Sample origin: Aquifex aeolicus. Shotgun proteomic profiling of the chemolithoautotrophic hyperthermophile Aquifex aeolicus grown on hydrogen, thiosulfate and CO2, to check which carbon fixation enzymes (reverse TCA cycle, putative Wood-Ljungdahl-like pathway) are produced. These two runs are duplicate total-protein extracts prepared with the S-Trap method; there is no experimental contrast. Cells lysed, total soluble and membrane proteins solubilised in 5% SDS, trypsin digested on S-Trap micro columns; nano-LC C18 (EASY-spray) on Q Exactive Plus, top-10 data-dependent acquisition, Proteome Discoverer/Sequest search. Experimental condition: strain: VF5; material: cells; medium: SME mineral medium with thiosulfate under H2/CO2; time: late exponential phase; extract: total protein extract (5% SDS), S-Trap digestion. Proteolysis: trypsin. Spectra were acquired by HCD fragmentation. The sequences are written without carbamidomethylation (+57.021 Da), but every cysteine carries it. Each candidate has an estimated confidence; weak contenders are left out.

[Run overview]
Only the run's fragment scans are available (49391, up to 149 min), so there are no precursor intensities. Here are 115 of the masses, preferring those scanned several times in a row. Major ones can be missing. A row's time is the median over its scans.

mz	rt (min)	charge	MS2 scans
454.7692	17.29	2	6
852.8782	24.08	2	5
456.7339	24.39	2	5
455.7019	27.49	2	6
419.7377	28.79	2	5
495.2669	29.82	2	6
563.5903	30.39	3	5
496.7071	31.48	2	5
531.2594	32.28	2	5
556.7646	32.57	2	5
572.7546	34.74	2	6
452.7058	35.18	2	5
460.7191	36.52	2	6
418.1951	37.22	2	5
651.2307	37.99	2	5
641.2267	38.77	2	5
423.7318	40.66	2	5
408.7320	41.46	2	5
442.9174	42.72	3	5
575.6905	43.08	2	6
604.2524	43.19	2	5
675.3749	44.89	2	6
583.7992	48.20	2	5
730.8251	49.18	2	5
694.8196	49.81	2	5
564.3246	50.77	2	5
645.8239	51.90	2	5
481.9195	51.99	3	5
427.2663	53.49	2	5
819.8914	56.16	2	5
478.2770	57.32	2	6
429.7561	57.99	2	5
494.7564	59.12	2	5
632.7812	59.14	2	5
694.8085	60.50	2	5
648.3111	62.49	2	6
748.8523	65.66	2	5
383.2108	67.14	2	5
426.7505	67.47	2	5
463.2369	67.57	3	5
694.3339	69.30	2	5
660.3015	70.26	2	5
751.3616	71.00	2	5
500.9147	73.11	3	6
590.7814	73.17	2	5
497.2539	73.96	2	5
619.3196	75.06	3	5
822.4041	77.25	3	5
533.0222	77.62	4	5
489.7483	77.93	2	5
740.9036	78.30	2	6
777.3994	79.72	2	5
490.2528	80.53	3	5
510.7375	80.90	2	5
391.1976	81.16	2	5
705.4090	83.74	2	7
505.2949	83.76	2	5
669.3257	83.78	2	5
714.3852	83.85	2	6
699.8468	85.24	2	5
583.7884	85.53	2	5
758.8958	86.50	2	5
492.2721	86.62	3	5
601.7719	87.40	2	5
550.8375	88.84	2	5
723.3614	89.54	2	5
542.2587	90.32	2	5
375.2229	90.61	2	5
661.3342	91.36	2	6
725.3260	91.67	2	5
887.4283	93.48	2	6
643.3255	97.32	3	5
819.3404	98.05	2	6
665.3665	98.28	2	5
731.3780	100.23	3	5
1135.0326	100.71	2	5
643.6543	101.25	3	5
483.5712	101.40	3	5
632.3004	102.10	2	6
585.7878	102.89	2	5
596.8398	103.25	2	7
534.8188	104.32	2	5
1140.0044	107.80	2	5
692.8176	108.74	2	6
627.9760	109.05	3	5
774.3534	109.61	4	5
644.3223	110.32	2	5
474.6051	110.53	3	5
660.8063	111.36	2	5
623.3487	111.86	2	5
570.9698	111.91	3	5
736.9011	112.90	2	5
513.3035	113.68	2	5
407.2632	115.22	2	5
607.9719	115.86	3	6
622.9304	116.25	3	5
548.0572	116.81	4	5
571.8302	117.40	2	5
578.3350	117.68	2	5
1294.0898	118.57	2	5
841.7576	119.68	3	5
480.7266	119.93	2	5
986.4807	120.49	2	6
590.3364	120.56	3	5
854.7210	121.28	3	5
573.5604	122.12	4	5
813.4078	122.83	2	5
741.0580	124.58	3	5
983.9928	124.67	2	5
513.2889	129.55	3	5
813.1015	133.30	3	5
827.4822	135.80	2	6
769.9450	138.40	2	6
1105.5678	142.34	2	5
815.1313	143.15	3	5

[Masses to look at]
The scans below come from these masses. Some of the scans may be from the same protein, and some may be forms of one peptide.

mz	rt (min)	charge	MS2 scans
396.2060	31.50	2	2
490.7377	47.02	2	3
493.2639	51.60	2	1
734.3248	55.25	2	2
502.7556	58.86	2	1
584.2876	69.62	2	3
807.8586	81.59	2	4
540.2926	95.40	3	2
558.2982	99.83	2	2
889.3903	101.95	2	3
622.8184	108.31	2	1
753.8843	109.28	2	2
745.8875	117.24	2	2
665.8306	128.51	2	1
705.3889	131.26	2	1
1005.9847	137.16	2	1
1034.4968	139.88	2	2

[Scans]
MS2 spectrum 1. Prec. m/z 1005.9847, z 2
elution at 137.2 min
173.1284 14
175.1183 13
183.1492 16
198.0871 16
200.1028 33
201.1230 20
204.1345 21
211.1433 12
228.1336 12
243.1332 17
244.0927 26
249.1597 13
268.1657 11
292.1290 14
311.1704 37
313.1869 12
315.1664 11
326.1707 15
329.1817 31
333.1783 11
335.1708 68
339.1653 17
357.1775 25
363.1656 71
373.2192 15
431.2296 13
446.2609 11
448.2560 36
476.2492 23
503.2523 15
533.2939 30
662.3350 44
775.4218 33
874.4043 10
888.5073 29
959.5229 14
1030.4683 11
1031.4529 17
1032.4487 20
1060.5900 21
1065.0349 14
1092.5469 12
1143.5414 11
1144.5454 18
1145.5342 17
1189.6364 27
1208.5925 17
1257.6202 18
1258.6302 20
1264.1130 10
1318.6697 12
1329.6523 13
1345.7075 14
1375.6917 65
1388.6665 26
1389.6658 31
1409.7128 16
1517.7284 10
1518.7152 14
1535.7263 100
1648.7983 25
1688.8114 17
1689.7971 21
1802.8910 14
Fragment matches:
mz,ion
204.1345,y2
333.1783,y3
446.2609,y4
533.2939,y5
662.3350,y6
775.4218,y7
888.5073,y8
1060.5900,y10
1189.6364,y11
1318.6697,y12
1375.6917,y13
1535.7263,y14
1648.7983,y15
200.1028,b3
363.1656,b4
476.2492,b5
315.1664,y3-H2O
1517.7284,y14-H2O
1518.7152,y14-NH3
335.1708,a4
448.2560,a5
173.1284,SL-CO internal
201.1230,SL internal
243.1332,IE internal
292.1290,GAY internal
ID: AGAYICGEETALIESLEGK (firm, 99%)
Source protein: NADH-quinone oxidoreductase subunit F (nuoF, O66841)

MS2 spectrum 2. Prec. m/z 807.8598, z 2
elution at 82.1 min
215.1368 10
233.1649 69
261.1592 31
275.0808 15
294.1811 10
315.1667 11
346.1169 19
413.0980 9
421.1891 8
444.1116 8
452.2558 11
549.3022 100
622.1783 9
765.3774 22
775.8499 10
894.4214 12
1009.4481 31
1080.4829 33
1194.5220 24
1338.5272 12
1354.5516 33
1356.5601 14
Fragment matches:
mz,ion
294.1811,y2
452.2558,y4
549.3022,y5
765.3774,y7
894.4214,y8
1009.4481,y9
1080.4829,y10
1194.5220,y11
1354.5516,y12
261.1592,b2
421.1891,b3
233.1649,a2
275.0808,CN internal
346.1169,CNA internal
ID: FICNADESEPGTFK (firm, 99%)
Source protein: NADH-quinone oxidoreductase subunit F (nuoF, O66841)

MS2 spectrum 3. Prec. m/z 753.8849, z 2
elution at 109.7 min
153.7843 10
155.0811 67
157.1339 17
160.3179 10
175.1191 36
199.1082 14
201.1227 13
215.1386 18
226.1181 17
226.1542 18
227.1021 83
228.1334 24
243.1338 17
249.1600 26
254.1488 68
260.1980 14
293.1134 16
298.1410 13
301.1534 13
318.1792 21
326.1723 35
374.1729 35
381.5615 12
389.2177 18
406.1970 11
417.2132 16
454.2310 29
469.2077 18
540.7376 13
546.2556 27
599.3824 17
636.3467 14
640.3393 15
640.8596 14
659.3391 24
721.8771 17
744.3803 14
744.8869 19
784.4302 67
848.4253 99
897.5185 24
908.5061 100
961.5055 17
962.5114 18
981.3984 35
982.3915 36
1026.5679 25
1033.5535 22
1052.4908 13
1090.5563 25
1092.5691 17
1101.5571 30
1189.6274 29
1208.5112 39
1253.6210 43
Fragment matches:
mz,ion
175.1191,y1
848.4253,y7
961.5055,y8
1090.5563,y9
1253.6210,y10
155.0811,b2
254.1488,b3
417.2132,b4
546.2556,b5
659.3391,b6
784.4302,y7-CH4SO
897.5185,y8-CH4SO
1189.6274,y10-CH4SO
226.1542,a3
389.2177,a4
744.8869,precursor-H2O^2
406.1970,YEL internal
962.5114,y8 isotope
ID: PGVYELPM[+15.9949]NTTLR (firm, 99%)
Source protein: NADH-quinone oxidoreductase subunit F (nuoF, O66841)

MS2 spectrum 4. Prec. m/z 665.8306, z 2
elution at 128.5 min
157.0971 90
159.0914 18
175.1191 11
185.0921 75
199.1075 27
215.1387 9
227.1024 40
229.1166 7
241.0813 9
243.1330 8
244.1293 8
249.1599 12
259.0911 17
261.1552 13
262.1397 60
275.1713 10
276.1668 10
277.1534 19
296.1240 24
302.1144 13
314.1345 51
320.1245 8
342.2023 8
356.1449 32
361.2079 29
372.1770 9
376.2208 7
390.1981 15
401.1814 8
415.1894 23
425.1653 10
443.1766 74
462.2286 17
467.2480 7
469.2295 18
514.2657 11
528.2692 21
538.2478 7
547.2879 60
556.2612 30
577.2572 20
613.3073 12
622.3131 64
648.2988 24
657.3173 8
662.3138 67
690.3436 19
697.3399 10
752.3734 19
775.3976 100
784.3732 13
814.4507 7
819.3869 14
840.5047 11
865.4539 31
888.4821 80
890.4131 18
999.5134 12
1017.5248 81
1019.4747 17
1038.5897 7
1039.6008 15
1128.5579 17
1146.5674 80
Fragment matches:
mz,ion
262.1397,y2
361.2079,y3
547.2879,y4
662.3138,y5
775.3976,y6
888.4821,y7
1017.5248,y8
1146.5674,y9
622.3131,y10^2
185.0921,b2
314.1345,b3
443.1766,b4
556.2612,b5
784.3732,b7
244.1293,y2-H2O
999.5134,y8-H2O
1128.5579,y9-H2O
613.3073,y10-H2O^2
296.1240,b3-H2O
425.1653,b4-H2O
538.2478,b5-H2O
157.0971,a2
528.2692,a5
657.3173,precursor-NH3^2
199.1075,PE-CO internal
215.1387,EI-CO internal
227.1024,PE internal
229.1166,ID internal
241.0813,EE-H2O internal
243.1330,EI internal
259.0911,EE internal
302.1144,DW internal
342.2023,IID internal
356.1449,PEE internal
372.1770,EEI internal
401.1814,DWV internal
469.2295,PEEI internal
514.2657,IDWV internal
697.3399,PEEIID internal
159.0914,imm. W
ID: SPEEIIDWVDK (firm, 99%)
Source protein: NADH-quinone oxidoreductase subunit F (nuoF, O66841)

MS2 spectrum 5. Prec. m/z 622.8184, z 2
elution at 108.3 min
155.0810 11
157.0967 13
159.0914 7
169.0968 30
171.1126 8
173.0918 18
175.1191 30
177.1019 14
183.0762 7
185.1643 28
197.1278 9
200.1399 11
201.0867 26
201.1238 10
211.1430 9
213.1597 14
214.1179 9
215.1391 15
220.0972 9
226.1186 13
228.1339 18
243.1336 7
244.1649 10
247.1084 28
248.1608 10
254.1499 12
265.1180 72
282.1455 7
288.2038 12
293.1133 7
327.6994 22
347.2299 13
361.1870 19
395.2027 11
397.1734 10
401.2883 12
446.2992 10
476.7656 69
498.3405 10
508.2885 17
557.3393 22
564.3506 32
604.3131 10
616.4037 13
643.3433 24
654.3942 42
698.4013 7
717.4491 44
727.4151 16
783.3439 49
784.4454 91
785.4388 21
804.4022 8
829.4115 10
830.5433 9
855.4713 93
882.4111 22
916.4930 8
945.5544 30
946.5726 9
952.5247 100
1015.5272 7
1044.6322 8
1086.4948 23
Fragment matches:
mz,ion
175.1191,y1
288.2038,y2
401.2883,y3
564.3506,y4
727.4151,y5
855.4713,y7
952.5247,y8
476.7656,y8^2
293.1133,b2
265.1180,a2
226.1186,PAG internal
ID: EYPAGYYILR (firm, 99%)
Source protein: NADH-quinone oxidoreductase subunit F (nuoF, O66841)

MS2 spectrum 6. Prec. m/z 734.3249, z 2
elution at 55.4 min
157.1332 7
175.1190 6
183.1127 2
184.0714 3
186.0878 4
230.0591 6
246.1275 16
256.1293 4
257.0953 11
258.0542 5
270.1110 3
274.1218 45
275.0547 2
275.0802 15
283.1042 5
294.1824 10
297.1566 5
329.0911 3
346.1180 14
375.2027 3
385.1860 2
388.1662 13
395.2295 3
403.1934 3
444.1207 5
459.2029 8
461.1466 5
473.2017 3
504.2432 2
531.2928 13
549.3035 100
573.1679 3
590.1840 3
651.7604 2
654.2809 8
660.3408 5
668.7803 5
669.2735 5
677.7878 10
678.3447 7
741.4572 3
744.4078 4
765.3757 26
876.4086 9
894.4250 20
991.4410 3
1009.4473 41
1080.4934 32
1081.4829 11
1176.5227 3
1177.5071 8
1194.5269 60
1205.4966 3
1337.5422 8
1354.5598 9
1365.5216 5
Against scan 2, this peptide measures about 147.07 Da lighter. Shared peaks include that scan's y2, y5, y7, y8, y9, y10, y11 and y12. Moved by the same mass: scan 2's b3 to 274.1218 (b2 here).
Fragment matches:
mz,ion
294.1824,y2
395.2295,y3
549.3035,y5
678.3447,y6
765.3757,y7
894.4250,y8
1009.4473,y9
1080.4934,y10
1194.5269,y11
1354.5598,y12
677.7878,y12^2
274.1218,b2
388.1662,b3
459.2029,b4
531.2928,y5-H2O
660.3408,y6-H2O
876.4086,y8-H2O
991.4410,y9-H2O
1176.5227,y11-H2O
1177.5071,y11-NH3
1337.5422,y12-NH3
668.7803,y12-H2O^2
669.2735,y12-NH3^2
246.1275,a2
186.0878,NA internal
256.1293,PGT internal
275.0802,CN internal
346.1180,CNA internal
461.1466,CNAD internal
ID: ICNADESEPGTFK (firm, 99%)
Source protein: NADH-quinone oxidoreductase subunit F (nuoF, O66841)

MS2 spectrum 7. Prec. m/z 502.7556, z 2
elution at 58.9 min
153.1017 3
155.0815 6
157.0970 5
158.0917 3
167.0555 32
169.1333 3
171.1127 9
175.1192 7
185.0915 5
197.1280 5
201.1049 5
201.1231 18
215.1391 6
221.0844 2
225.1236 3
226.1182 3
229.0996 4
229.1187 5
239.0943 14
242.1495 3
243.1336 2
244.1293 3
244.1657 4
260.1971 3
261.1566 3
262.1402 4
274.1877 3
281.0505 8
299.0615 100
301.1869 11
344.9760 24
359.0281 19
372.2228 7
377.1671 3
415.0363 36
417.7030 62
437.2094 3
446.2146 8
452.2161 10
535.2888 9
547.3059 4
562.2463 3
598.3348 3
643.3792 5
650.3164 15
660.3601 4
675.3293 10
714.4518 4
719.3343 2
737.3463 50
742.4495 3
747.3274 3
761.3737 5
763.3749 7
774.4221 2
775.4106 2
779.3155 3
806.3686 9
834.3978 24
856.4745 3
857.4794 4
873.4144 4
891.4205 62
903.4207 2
Fragment matches:
mz,ion
244.1657,y2
301.1869,y3
372.2228,y4
535.2888,y5
650.3164,y6
737.3463,y7
834.3978,y8
417.7030,y8^2
891.4205,y9
446.2146,y9^2
171.1127,b2
719.3343,y7-H2O
873.4144,y9-H2O
437.2094,y9-H2O^2
153.1017,b2-H2O
452.2161,b5-H2O
155.0815,GP internal
157.0970,PS-CO internal
185.0915,PS internal
226.1182,AGP internal
ID: IGPSDYAGPK (firm, 99%)
Source protein: NADH-quinone oxidoreductase subunit F (nuoF, O66841)

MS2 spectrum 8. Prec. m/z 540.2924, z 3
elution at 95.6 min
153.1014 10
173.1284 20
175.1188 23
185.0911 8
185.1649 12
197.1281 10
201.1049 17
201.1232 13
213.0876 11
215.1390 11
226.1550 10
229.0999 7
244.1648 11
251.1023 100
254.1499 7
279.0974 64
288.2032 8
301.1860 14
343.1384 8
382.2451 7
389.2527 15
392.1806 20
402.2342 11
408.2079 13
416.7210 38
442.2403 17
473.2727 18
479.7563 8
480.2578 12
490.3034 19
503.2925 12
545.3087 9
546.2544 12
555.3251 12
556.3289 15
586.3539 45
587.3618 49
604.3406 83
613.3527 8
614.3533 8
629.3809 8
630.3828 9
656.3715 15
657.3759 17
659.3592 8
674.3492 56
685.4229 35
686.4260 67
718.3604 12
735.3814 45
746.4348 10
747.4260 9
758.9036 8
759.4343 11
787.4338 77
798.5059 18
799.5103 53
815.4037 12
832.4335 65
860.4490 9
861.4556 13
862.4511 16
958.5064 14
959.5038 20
Fragment matches:
mz,ion
175.1188,y1
288.2032,y2
389.2527,y3
490.3034,y4
604.3406,y5
735.3814,y6
832.4335,y7
416.7210,y7^2
226.1550,b2
382.2451,b4
545.3087,b5
674.3492,b6
787.4338,b7
473.2727,y4-NH3
718.3604,y6-NH3
815.4037,y7-NH3
408.2079,y7-NH3^2
759.4343,a7
254.1499,PGV internal
392.1806,VYE internal
546.2544,PGVYE internal
ID: KPGVYELPMNTTLR (firm, 99%)
Source protein: NADH-quinone oxidoreductase subunit F (nuoF, O66841)

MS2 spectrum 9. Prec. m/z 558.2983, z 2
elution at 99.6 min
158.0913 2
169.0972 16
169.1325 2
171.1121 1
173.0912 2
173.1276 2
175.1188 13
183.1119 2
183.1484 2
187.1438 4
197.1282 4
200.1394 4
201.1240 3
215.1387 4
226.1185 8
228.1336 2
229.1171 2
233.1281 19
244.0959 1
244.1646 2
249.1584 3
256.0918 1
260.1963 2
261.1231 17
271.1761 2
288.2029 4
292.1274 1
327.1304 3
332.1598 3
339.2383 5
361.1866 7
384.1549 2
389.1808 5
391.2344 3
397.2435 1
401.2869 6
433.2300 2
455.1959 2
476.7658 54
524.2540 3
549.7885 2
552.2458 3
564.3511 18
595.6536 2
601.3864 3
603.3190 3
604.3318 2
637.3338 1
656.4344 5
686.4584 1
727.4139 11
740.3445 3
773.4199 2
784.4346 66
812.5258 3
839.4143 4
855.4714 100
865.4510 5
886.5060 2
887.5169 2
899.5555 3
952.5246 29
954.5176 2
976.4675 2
Against scan 5, this peptide measures about 129.04 Da lighter. Shared peaks include scan 5's y1, y2, y3, y4, y5, y7, y8 and y8^2.
Fragment matches:
mz,ion
175.1188,y1
288.2029,y2
401.2869,y3
564.3511,y4
727.4139,y5
784.4346,y6
855.4714,y7
952.5246,y8
476.7658,y8^2
261.1231,b2
332.1598,b3
389.1808,b4
552.2458,b5
158.0913,y1-NH3
271.1761,y2-NH3
233.1281,a2
361.1866,a4
524.2540,a5
549.7885,precursor-NH3^2
169.0972,PA internal
226.1185,PAG internal
292.1274,AGY internal
384.1549,GYY internal
455.1959,AGYY internal
ID: YPAGYYILR (firm, 99%)
Source protein: NADH-quinone oxidoreductase subunit F (nuoF, O66841)

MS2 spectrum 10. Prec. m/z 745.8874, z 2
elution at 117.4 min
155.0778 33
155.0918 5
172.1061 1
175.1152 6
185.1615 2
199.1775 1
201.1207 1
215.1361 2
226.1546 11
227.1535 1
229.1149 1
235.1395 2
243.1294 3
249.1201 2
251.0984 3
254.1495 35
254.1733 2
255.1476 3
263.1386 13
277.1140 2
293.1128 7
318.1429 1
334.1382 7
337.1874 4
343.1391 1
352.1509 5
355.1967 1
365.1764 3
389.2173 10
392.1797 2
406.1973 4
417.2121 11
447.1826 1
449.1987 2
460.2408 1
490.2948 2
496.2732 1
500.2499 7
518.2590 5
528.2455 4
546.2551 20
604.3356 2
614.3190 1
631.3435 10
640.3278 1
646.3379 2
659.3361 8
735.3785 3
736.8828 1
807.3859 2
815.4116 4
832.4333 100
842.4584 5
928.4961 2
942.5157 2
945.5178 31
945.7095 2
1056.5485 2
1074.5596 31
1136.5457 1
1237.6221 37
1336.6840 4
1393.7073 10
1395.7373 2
Relative to scan 3, this peptide measures about 16.00 Da lighter. The peaks in common include scan 3's b3, b4, b5 and b6. Moved by the same mass: that scan's y7 to 832.4333, y8 to 945.5178, y9 to 1074.5596, y10 to 1237.6221.
Fragment matches:
mz,ion
490.2948,y4
604.3356,y5
735.3785,y6
832.4333,y7
945.5178,y8
1074.5596,y9
1237.6221,y10
1336.6840,y11
1393.7073,y12
254.1495,b3
417.2121,b4
546.2551,b5
659.3361,b6
815.4116,y7-NH3
928.4961,y8-NH3
1056.5485,y9-H2O
528.2455,b5-H2O
226.1546,a3
389.2173,a4
518.2590,a5
631.3435,a6
736.8828,precursor-H2O^2
263.1386,VY internal
293.1128,YE internal
392.1797,VYE internal
406.1973,YEL internal
449.1987,GVYE internal
ID: PGVYELPMNTTLR (firm, 99%)
Source protein: NADH-quinone oxidoreductase subunit F (nuoF, O66841)

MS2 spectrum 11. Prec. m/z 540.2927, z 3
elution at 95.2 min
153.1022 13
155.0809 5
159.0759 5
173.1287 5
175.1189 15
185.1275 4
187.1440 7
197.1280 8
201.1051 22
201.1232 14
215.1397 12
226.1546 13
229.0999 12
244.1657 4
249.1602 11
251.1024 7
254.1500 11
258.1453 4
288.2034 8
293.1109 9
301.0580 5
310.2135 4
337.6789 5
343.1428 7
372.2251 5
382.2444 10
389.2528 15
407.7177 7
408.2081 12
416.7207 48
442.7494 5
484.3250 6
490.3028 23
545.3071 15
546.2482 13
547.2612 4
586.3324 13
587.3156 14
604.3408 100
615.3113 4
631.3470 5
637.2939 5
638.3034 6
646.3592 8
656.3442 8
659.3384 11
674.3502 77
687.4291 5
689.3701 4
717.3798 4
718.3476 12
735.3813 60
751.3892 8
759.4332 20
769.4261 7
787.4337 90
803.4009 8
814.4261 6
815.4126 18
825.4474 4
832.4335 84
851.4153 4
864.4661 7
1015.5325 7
Same precursor as scan 8 and at about the same time. The peaks in common include that scan's y1, y2, y3, y4, y5, y6, y7 and y7^2.
Fragment matches:
mz,ion
175.1189,y1
288.2034,y2
389.2528,y3
490.3028,y4
604.3408,y5
735.3813,y6
832.4335,y7
416.7207,y7^2
226.1546,b2
382.2444,b4
545.3071,b5
674.3502,b6
337.6789,b6^2
787.4337,b7
442.7494,b8^2
1015.5325,b9
372.2251,y3-NH3
586.3324,y5-H2O
587.3156,y5-NH3
718.3476,y6-NH3
814.4261,y7-H2O
815.4126,y7-NH3
407.7177,y7-H2O^2
408.2081,y7-NH3^2
656.3442,b6-H2O
769.4261,b7-H2O
646.3592,a6
155.0809,PG internal
187.1440,TL-CO internal
197.1280,TL-H2O internal
201.1051,PM-CO internal
215.1397,TL internal
229.0999,PM internal
254.1500,PGV internal
293.1109,YE internal
343.1428,PMN internal
659.3384,PGVYEL internal
ID: KPGVYELPMNTTLR (firm, 99%)
Source protein: NADH-quinone oxidoreductase subunit F (nuoF, O66841)

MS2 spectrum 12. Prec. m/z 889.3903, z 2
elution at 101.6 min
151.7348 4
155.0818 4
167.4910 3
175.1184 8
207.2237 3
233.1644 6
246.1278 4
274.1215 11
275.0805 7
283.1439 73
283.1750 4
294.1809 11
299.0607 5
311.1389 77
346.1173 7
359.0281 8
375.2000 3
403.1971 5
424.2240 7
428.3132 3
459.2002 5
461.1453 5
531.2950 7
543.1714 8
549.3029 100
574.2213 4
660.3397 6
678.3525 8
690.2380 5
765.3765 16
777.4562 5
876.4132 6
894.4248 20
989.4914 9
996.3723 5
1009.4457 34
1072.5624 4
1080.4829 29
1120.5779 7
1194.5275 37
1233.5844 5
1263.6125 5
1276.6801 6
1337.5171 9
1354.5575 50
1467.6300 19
Relative to scan 2, this peptide measures about 163.06 Da heavier. Recurring here: scan 2's y2, y5, y7, y8, y9, y10, y11 and y12. Moved by the same mass: that scan's b2 to 424.2240 (b3 here).
Fragment matches:
mz,ion
294.1809,y2
549.3029,y5
765.3765,y7
894.4248,y8
1009.4457,y9
1080.4829,y10
1194.5275,y11
1354.5575,y12
1467.6300,y13
311.1389,b2
424.2240,b3
531.2950,y5-H2O
660.3397,y6-H2O
876.4132,y8-H2O
996.3723,b8-NH3
283.1439,a2
155.0818,PG internal
246.1278,IC-CO internal
274.1215,IC internal
275.0805,CN internal
346.1173,CNA internal
403.1971,PGTF internal
459.2002,ICNA internal
461.1453,CNAD internal
ID: YFICNADESEPGTFK (firm, 99%)
Source protein: NADH-quinone oxidoreductase subunit F (nuoF, O66841)

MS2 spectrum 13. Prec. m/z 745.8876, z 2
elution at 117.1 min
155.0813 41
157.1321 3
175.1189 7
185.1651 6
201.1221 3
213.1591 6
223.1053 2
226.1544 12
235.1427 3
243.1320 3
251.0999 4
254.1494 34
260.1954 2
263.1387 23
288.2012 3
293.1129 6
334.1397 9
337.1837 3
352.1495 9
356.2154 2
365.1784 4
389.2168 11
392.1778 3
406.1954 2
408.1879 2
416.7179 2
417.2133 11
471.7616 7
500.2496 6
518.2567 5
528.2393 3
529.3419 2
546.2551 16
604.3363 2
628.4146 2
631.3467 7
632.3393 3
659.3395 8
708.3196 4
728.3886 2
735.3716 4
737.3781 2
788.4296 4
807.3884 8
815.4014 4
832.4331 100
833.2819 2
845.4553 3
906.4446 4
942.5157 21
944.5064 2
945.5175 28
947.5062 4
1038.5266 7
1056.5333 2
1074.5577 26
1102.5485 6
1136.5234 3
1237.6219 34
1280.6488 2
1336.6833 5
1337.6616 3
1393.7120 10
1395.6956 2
The same precursor as scan 10 and at about the same time. The peaks in common include that scan's b6, y5, y7, y8, y9, y10, y11 and y12.
Fragment matches:
mz,ion
175.1189,y1
288.2012,y2
604.3363,y5
832.4331,y7
416.7179,y7^2
945.5175,y8
1074.5577,y9
1237.6219,y10
1336.6833,y11
1393.7120,y12
155.0813,b2
254.1494,b3
417.2133,b4
546.2551,b5
659.3395,b6
815.4014,y7-NH3
528.2393,b5-H2O
226.1544,a3
389.2168,a4
518.2567,a5
631.3467,a6
737.3781,precursor-NH3^2
235.1427,VY-CO internal
243.1320,EL internal
263.1387,VY internal
293.1129,YE internal
392.1778,VYE internal
406.1954,YEL internal
ID: PGVYELPMNTTLR (firm, 99%)
Source protein: NADH-quinone oxidoreductase subunit F (nuoF, O66841)

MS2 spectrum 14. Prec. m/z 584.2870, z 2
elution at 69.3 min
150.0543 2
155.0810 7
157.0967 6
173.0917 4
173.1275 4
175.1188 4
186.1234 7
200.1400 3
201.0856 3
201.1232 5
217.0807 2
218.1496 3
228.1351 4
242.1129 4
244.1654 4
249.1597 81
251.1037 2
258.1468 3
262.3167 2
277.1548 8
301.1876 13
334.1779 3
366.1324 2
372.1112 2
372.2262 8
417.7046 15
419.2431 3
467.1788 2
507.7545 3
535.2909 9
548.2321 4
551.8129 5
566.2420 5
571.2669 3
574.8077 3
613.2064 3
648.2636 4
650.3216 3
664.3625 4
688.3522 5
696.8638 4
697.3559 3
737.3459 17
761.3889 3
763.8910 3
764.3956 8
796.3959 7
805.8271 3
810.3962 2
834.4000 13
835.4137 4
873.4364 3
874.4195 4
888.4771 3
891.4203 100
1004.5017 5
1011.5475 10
Relative to scan 7, this peptide measures about 163.06 Da heavier. The peaks in common include scan 7's y3, y4, y5, y6, y7, y8, y8^2 and y9. Moved by the same mass: that scan's b2 to 334.1779 (b3 here).
Fragment matches:
mz,ion
244.1654,y2
301.1876,y3
372.2262,y4
535.2909,y5
650.3216,y6
737.3459,y7
834.4000,y8
417.7046,y8^2
891.4203,y9
1004.5017,y10
277.1548,b2
334.1779,b3
249.1597,a2
155.0810,GP internal
242.1129,GPS internal
366.1324,SDY internal
ID: YIGPSDYAGPK (firm, 99%)
Source protein: NADH-quinone oxidoreductase subunit F (nuoF, O66841)

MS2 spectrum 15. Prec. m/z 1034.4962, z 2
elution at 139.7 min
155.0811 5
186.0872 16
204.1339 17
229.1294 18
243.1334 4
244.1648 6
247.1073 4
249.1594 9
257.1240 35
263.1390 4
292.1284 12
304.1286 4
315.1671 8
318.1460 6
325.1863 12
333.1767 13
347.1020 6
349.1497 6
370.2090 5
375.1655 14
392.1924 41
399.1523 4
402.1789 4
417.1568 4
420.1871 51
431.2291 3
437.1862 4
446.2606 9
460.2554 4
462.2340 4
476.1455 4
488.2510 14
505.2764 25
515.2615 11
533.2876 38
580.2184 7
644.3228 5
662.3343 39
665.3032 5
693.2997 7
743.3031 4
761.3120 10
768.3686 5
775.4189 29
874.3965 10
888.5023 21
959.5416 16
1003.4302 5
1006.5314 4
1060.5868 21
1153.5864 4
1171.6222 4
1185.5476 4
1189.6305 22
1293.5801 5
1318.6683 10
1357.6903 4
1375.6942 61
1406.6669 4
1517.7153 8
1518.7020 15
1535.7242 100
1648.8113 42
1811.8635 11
Against scan 1, the neutral mass is about 57.02 Da heavier. The peaks in common include that scan's y6, y7, y8, y10, y11, y12, y13 and y15. Shifted by that mass: scan 1's b3 to 257.1240 (b4 here), b4 to 420.1871 (b5 here).
Fragment matches:
mz,ion
204.1339,y2
333.1767,y3
446.2606,y4
533.2876,y5
662.3343,y6
775.4189,y7
888.5023,y8
959.5416,y9
1060.5868,y10
1189.6305,y11
1318.6683,y12
1375.6942,y13
768.3686,y14^2
1648.8113,y15
1811.8635,y16
186.0872,b3
257.1240,b4
420.1871,b5
693.2997,b7
1293.5801,b13
1406.6669,b14
315.1671,y3-H2O
644.3228,y6-H2O
1171.6222,y11-H2O
1357.6903,y13-H2O
1518.7020,y14-NH3
402.1789,b5-H2O
515.2615,b6-H2O
229.1294,a4
392.1924,a5
665.3032,a7
243.1334,IE internal
292.1284,GAY internal
347.1020,CGE internal
437.1862,YIC internal
476.1455,CGEE internal
ID: GAGAYICGEETALIESLEGK (firm, 99%)
Source protein: NADH-quinone oxidoreductase subunit F (nuoF, O66841)

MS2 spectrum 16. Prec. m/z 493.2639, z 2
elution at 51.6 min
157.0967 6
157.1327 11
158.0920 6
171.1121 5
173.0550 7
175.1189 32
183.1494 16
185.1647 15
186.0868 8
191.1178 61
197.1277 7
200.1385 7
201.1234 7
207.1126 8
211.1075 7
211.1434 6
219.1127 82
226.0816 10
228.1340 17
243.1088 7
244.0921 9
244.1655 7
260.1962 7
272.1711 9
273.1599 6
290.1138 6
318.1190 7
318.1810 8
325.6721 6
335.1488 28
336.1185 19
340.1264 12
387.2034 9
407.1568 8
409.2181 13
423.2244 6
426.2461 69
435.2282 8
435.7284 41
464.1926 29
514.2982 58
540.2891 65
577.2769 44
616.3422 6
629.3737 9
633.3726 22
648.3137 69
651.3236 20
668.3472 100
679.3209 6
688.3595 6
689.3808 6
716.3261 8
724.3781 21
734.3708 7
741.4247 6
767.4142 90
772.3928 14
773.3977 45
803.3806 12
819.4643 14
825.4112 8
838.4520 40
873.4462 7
Fragment matches:
mz,ion
175.1189,y1
272.1711,y2
426.2461,y4
540.2891,y5
668.3472,y6
767.4142,y7
838.4520,y8
219.1127,b2
318.1810,b3
158.0920,y1-NH3
409.2181,y4-NH3
651.3236,y6-NH3
191.1178,a2
171.1121,AV internal
200.1385,VQ-CO internal
228.1340,VQ internal
243.1088,QN internal
ID: FAVQNPGPR (firm, 99%)
Source protein: NADH-quinone oxidoreductase subunit F (nuoF, O66841)

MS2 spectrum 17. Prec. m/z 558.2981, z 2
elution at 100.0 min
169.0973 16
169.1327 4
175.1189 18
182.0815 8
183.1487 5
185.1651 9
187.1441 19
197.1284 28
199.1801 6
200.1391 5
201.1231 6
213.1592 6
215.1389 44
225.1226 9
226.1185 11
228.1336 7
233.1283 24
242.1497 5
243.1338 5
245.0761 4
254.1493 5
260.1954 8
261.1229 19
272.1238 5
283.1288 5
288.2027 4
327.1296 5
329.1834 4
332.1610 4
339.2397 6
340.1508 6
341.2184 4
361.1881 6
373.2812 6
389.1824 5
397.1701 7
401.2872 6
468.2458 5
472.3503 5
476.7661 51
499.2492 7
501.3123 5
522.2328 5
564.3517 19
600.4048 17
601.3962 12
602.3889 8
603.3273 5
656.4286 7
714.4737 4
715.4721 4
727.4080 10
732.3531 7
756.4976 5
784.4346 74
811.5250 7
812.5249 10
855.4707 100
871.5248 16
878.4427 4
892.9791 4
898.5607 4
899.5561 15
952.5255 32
The same precursor as scan 9 and at about the same time. The peaks in common include that scan's y2, y3, y4, y5, y6, y7, y8 and y8^2.
Fragment matches:
mz,ion
175.1189,y1
288.2027,y2
401.2872,y3
564.3517,y4
727.4080,y5
784.4346,y6
855.4707,y7
952.5255,y8
476.7661,y8^2
261.1229,b2
332.1610,b3
389.1824,b4
233.1283,a2
361.1881,a4
169.0973,PA internal
226.1185,PAG internal
ID: YPAGYYILR (firm, 99%)
Source protein: NADH-quinone oxidoreductase subunit F (nuoF, O66841)

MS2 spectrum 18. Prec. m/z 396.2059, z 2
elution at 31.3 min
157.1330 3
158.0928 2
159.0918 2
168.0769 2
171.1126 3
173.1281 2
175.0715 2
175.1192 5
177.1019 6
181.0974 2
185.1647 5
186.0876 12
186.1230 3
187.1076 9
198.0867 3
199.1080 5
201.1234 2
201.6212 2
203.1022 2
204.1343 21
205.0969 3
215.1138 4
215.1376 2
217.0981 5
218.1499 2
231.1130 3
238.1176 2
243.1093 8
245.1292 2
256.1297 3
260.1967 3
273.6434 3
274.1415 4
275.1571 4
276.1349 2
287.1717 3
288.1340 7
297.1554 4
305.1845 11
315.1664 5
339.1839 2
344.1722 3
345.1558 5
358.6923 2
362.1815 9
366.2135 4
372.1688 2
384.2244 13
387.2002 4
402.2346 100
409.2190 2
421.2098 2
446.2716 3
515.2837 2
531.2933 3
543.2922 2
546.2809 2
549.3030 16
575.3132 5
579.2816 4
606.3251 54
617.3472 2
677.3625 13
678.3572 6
Fragment matches:
mz,ion
204.1343,y2
305.1845,y3
402.2346,y4
201.6212,y4^2
549.3030,y5
275.1571,y5^2
606.3251,y6
677.3625,y7
339.1839,y7^2
186.0876,b3
243.1093,b4
186.1230,y2-H2O
187.1076,y2-NH3
287.1717,y3-H2O
384.2244,y4-H2O
531.2933,y5-H2O
358.6923,y8-H2O^2
168.0769,b3-H2O
372.1688,b5-H2O
158.0928,a3
215.1138,a4
387.2002,precursor-H2O^2
171.1126,PT-CO internal
177.1019,GF-CO internal
181.0974,PT-H2O internal
199.1080,PT internal
205.0969,GF internal
238.1176,PTG-H2O internal
245.1292,FP internal
256.1297,PTG internal
276.1349,AGF internal
ID: GGAGFPTGK (firm, 99%)
Source protein: NADH-quinone oxidoreductase subunit F (nuoF, O66841)

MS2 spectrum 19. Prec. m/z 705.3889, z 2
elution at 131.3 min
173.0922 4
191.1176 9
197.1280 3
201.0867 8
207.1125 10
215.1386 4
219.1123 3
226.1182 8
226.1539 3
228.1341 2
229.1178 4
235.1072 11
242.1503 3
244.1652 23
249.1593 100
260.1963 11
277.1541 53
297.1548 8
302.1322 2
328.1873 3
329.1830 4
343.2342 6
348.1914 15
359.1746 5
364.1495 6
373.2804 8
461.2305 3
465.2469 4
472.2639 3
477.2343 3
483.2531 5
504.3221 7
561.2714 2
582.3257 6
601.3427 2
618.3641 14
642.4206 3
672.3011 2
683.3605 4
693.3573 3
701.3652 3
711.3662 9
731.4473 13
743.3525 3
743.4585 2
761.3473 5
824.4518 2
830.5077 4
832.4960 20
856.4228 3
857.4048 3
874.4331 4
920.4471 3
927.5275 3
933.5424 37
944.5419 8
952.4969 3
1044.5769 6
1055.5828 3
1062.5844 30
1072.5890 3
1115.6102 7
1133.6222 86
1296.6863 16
Fragment matches:
mz,ion
260.1963,y2
373.2804,y3
504.3221,y4
618.3641,y5
731.4473,y6
832.4960,y7
933.5424,y8
1062.5844,y9
1133.6222,y10
1296.6863,y11
277.1541,b2
348.1914,b3
477.2343,b4
601.3427,y5-NH3
1044.5769,y9-H2O
1115.6102,y10-H2O
249.1593,a2
173.0922,AE-CO internal
197.1280,TL-H2O internal
201.0867,AE internal
207.1125,YA-CO internal
215.1386,TL internal
228.1341,LN internal
235.1072,YA internal
302.1322,AET internal
329.1830,TLN internal
359.1746,LNM internal
364.1495,YAE internal
ID: IYAETTLNMLLK (firm, 99%)
Source protein: NADH-quinone oxidoreductase subunit F (nuoF, O66841)
Apparently also in the isolation window: AFPQASVVELQNSTSVIVPK, charge 3, m/z 705.39; its peaks: b2 219.1123, y2 244.1652, y3 343.2342, y6 642.4206, b7 701.3652, y9 944.5419

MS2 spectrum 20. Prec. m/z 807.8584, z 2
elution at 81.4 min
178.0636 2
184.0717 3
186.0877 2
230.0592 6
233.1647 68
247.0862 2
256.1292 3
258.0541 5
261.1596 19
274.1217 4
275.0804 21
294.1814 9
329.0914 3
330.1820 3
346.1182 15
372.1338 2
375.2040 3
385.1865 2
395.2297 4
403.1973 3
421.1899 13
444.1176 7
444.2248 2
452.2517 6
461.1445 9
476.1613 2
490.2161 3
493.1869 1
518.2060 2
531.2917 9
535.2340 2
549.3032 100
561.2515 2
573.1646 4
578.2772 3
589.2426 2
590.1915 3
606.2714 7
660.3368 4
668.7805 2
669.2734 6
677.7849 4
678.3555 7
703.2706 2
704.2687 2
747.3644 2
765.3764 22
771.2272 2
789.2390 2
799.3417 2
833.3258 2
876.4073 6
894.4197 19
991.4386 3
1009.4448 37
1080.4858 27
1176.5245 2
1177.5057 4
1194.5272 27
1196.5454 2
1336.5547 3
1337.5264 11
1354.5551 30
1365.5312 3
The same precursor as scan 2. The peaks in common include that scan's y4, y5, y7, y8, y9, y10, y11 and y12.
Fragment matches:
mz,ion
294.1814,y2
395.2297,y3
452.2517,y4
549.3032,y5
765.3764,y7
894.4197,y8
1009.4448,y9
1080.4858,y10
1194.5272,y11
1354.5551,y12
677.7849,y12^2
261.1596,b2
421.1899,b3
535.2340,b4
606.2714,b5
531.2917,y5-H2O
660.3368,y6-H2O
747.3644,y7-H2O
876.4073,y8-H2O
991.4386,y9-H2O
1176.5245,y11-H2O
1177.5057,y11-NH3
1336.5547,y12-H2O
1337.5264,y12-NH3
668.7805,y12-H2O^2
669.2734,y12-NH3^2
518.2060,b4-NH3
589.2426,b5-NH3
704.2687,b6-NH3
233.1647,a2
578.2772,a5
799.3417,precursor-NH3^2
186.0877,NA internal
247.0862,CN-CO internal
256.1292,PGT internal
274.1217,IC internal
275.0804,CN internal
346.1182,CNA internal
403.1973,PGTF internal
461.1445,CNAD internal
ID: FICNADESEPGTFK (firm, 99%)
Source protein: NADH-quinone oxidoreductase subunit F (nuoF, O66841)

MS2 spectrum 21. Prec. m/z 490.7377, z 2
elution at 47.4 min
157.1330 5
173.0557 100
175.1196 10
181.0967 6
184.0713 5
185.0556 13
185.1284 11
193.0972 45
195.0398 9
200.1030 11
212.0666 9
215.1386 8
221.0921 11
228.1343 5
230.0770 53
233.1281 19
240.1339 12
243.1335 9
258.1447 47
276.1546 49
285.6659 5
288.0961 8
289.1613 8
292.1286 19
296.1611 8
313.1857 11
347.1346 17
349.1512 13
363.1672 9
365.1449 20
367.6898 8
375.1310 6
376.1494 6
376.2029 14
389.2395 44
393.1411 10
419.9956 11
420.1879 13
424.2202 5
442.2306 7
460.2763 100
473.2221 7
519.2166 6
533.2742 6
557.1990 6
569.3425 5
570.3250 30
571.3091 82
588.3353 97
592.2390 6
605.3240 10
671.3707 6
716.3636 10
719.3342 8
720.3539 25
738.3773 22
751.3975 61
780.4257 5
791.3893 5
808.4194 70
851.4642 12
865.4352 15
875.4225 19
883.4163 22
Fragment matches:
mz,ion
276.1546,y2
389.2395,y3
460.2763,y4
588.3353,y5
751.3975,y6
376.2029,y6^2
808.4194,y7
865.4352,y8
173.0557,b2
230.0770,b3
393.1411,b4
592.2390,b6
258.1447,y2-H2O
570.3250,y5-H2O
571.3091,y5-NH3
285.6659,y5-H2O^2
367.6898,y6-NH3^2
791.3893,y7-NH3
424.2202,y8-H2O^2
212.0666,b3-H2O
375.1310,b4-H2O
365.1449,a4
157.1330,AL-CO internal
185.1284,AL internal
193.0972,GY-CO internal
200.1030,QA internal
215.1386,LE-CO internal
221.0921,GY internal
243.1335,LE internal
292.1286,YQ internal
313.1857,QAL internal
349.1512,GYQ internal
363.1672,YQA internal
420.1879,GYQA internal
442.2306,QALE internal
ID: DGGYQALEK (firm, 99%)
Source protein: NADH-quinone oxidoreductase subunit F (nuoF, O66841)

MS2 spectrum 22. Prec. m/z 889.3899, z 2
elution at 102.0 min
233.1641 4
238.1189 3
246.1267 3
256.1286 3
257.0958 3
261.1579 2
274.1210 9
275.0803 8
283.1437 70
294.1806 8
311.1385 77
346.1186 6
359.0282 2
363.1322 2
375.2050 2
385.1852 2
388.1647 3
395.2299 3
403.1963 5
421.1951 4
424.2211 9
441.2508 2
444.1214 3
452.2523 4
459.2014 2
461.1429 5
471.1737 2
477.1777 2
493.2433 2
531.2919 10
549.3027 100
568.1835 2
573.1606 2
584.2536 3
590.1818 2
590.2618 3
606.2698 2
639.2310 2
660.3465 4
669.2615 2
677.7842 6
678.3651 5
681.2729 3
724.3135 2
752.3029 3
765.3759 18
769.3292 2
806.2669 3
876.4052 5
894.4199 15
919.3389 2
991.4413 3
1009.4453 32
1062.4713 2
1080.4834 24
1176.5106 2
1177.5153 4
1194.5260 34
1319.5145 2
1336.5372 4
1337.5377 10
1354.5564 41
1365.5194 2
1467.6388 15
The same precursor as scan 12 and at about the same time. Recurring here: scan 12's y5, y7, y8, y9, y10, y11, y12 and y13.
Fragment matches:
mz,ion
294.1806,y2
395.2299,y3
452.2523,y4
549.3027,y5
765.3759,y7
894.4199,y8
1009.4453,y9
1080.4834,y10
1194.5260,y11
1354.5564,y12
677.7842,y12^2
1467.6388,y13
311.1385,b2
424.2211,b3
584.2536,b4
769.3292,b6
531.2919,y5-H2O
876.4052,y8-H2O
991.4413,y9-H2O
1062.4713,y10-H2O
1176.5106,y11-H2O
1336.5372,y12-H2O
1337.5377,y12-NH3
681.2729,b5-NH3
752.3029,b6-NH3
283.1437,a2
233.1641,FI-CO internal
238.1189,PGT-H2O internal
246.1267,IC-CO internal
256.1286,PGT internal
261.1579,FI internal
274.1210,IC internal
275.0803,CN internal
346.1186,CNA internal
388.1647,ICN internal
403.1963,PGTF internal
459.2014,ICNA internal
461.1429,CNAD internal
ID: YFICNADESEPGTFK (firm, 99%)
Source protein: NADH-quinone oxidoreductase subunit F (nuoF, O66841)

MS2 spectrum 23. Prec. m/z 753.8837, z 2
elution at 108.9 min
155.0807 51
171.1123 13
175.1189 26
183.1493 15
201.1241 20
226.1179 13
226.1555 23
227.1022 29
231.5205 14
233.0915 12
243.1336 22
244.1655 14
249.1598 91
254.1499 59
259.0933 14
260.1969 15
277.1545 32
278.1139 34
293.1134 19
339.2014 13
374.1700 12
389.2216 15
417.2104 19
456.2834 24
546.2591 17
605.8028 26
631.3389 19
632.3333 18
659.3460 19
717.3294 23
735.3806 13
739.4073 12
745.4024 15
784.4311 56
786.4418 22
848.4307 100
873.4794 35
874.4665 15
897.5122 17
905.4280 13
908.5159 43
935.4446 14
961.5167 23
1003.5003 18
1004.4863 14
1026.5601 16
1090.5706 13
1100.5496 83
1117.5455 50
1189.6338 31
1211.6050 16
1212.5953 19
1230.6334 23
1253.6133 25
The same precursor as scan 3. Recurring here: that scan's b4, b5, b6, y1, y7, y8, y9 and y10.
Fragment matches:
mz,ion
175.1189,y1
848.4307,y7
961.5167,y8
1090.5706,y9
1253.6133,y10
155.0807,b2
254.1499,b3
417.2104,b4
546.2591,b5
659.3460,b6
784.4311,y7-CH4SO
897.5122,y8-CH4SO
1026.5601,y9-CH4SO
226.1555,a3
389.2216,a4
ID: PGVYELPM[+15.9949]NTTLR (firm, 99%)
Source protein: NADH-quinone oxidoreductase subunit F (nuoF, O66841)

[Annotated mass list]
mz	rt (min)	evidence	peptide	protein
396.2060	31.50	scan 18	GGAGFPTGK	nuoF
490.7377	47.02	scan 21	DGGYQALEK	nuoF
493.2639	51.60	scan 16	FAVQNPGPR	nuoF
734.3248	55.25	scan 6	ICNADESEPGTFK	nuoF
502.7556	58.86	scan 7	IGPSDYAGPK	nuoF
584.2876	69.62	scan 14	YIGPSDYAGPK	nuoF
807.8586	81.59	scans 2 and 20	FICNADESEPGTFK	nuoF
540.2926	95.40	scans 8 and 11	KPGVYELPMNTTLR	nuoF
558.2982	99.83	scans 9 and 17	YPAGYYILR	nuoF
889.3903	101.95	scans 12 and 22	YFICNADESEPGTFK	nuoF
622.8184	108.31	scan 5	EYPAGYYILR	nuoF
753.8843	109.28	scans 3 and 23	PGVYELPM[+15.9949]NTTLR	nuoF
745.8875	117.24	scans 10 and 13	PGVYELPMNTTLR	nuoF
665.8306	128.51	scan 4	SPEEIIDWVDK	nuoF
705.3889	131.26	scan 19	IYAETTLNMLLK	nuoF
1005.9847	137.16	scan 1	AGAYICGEETALIESLEGK	nuoF
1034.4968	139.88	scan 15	GAGAYICGEETALIESLEGK	nuoF

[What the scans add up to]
- Scans 1, 2, 3, 4, 5, 6, 7, 8, 9, 10, 11, 12, 13, 14, 15, 16, 17, 18, 19, 20, 21, 22 and 23: 16 peptides of NADH-quinone oxidoreductase subunit F (nuoF, O66841). These scans cover residues 10-21, 37-45, 50-60, 67-75, 79-102, 137-146, 176-195, 240-250 and 260-273 of its 426 residues.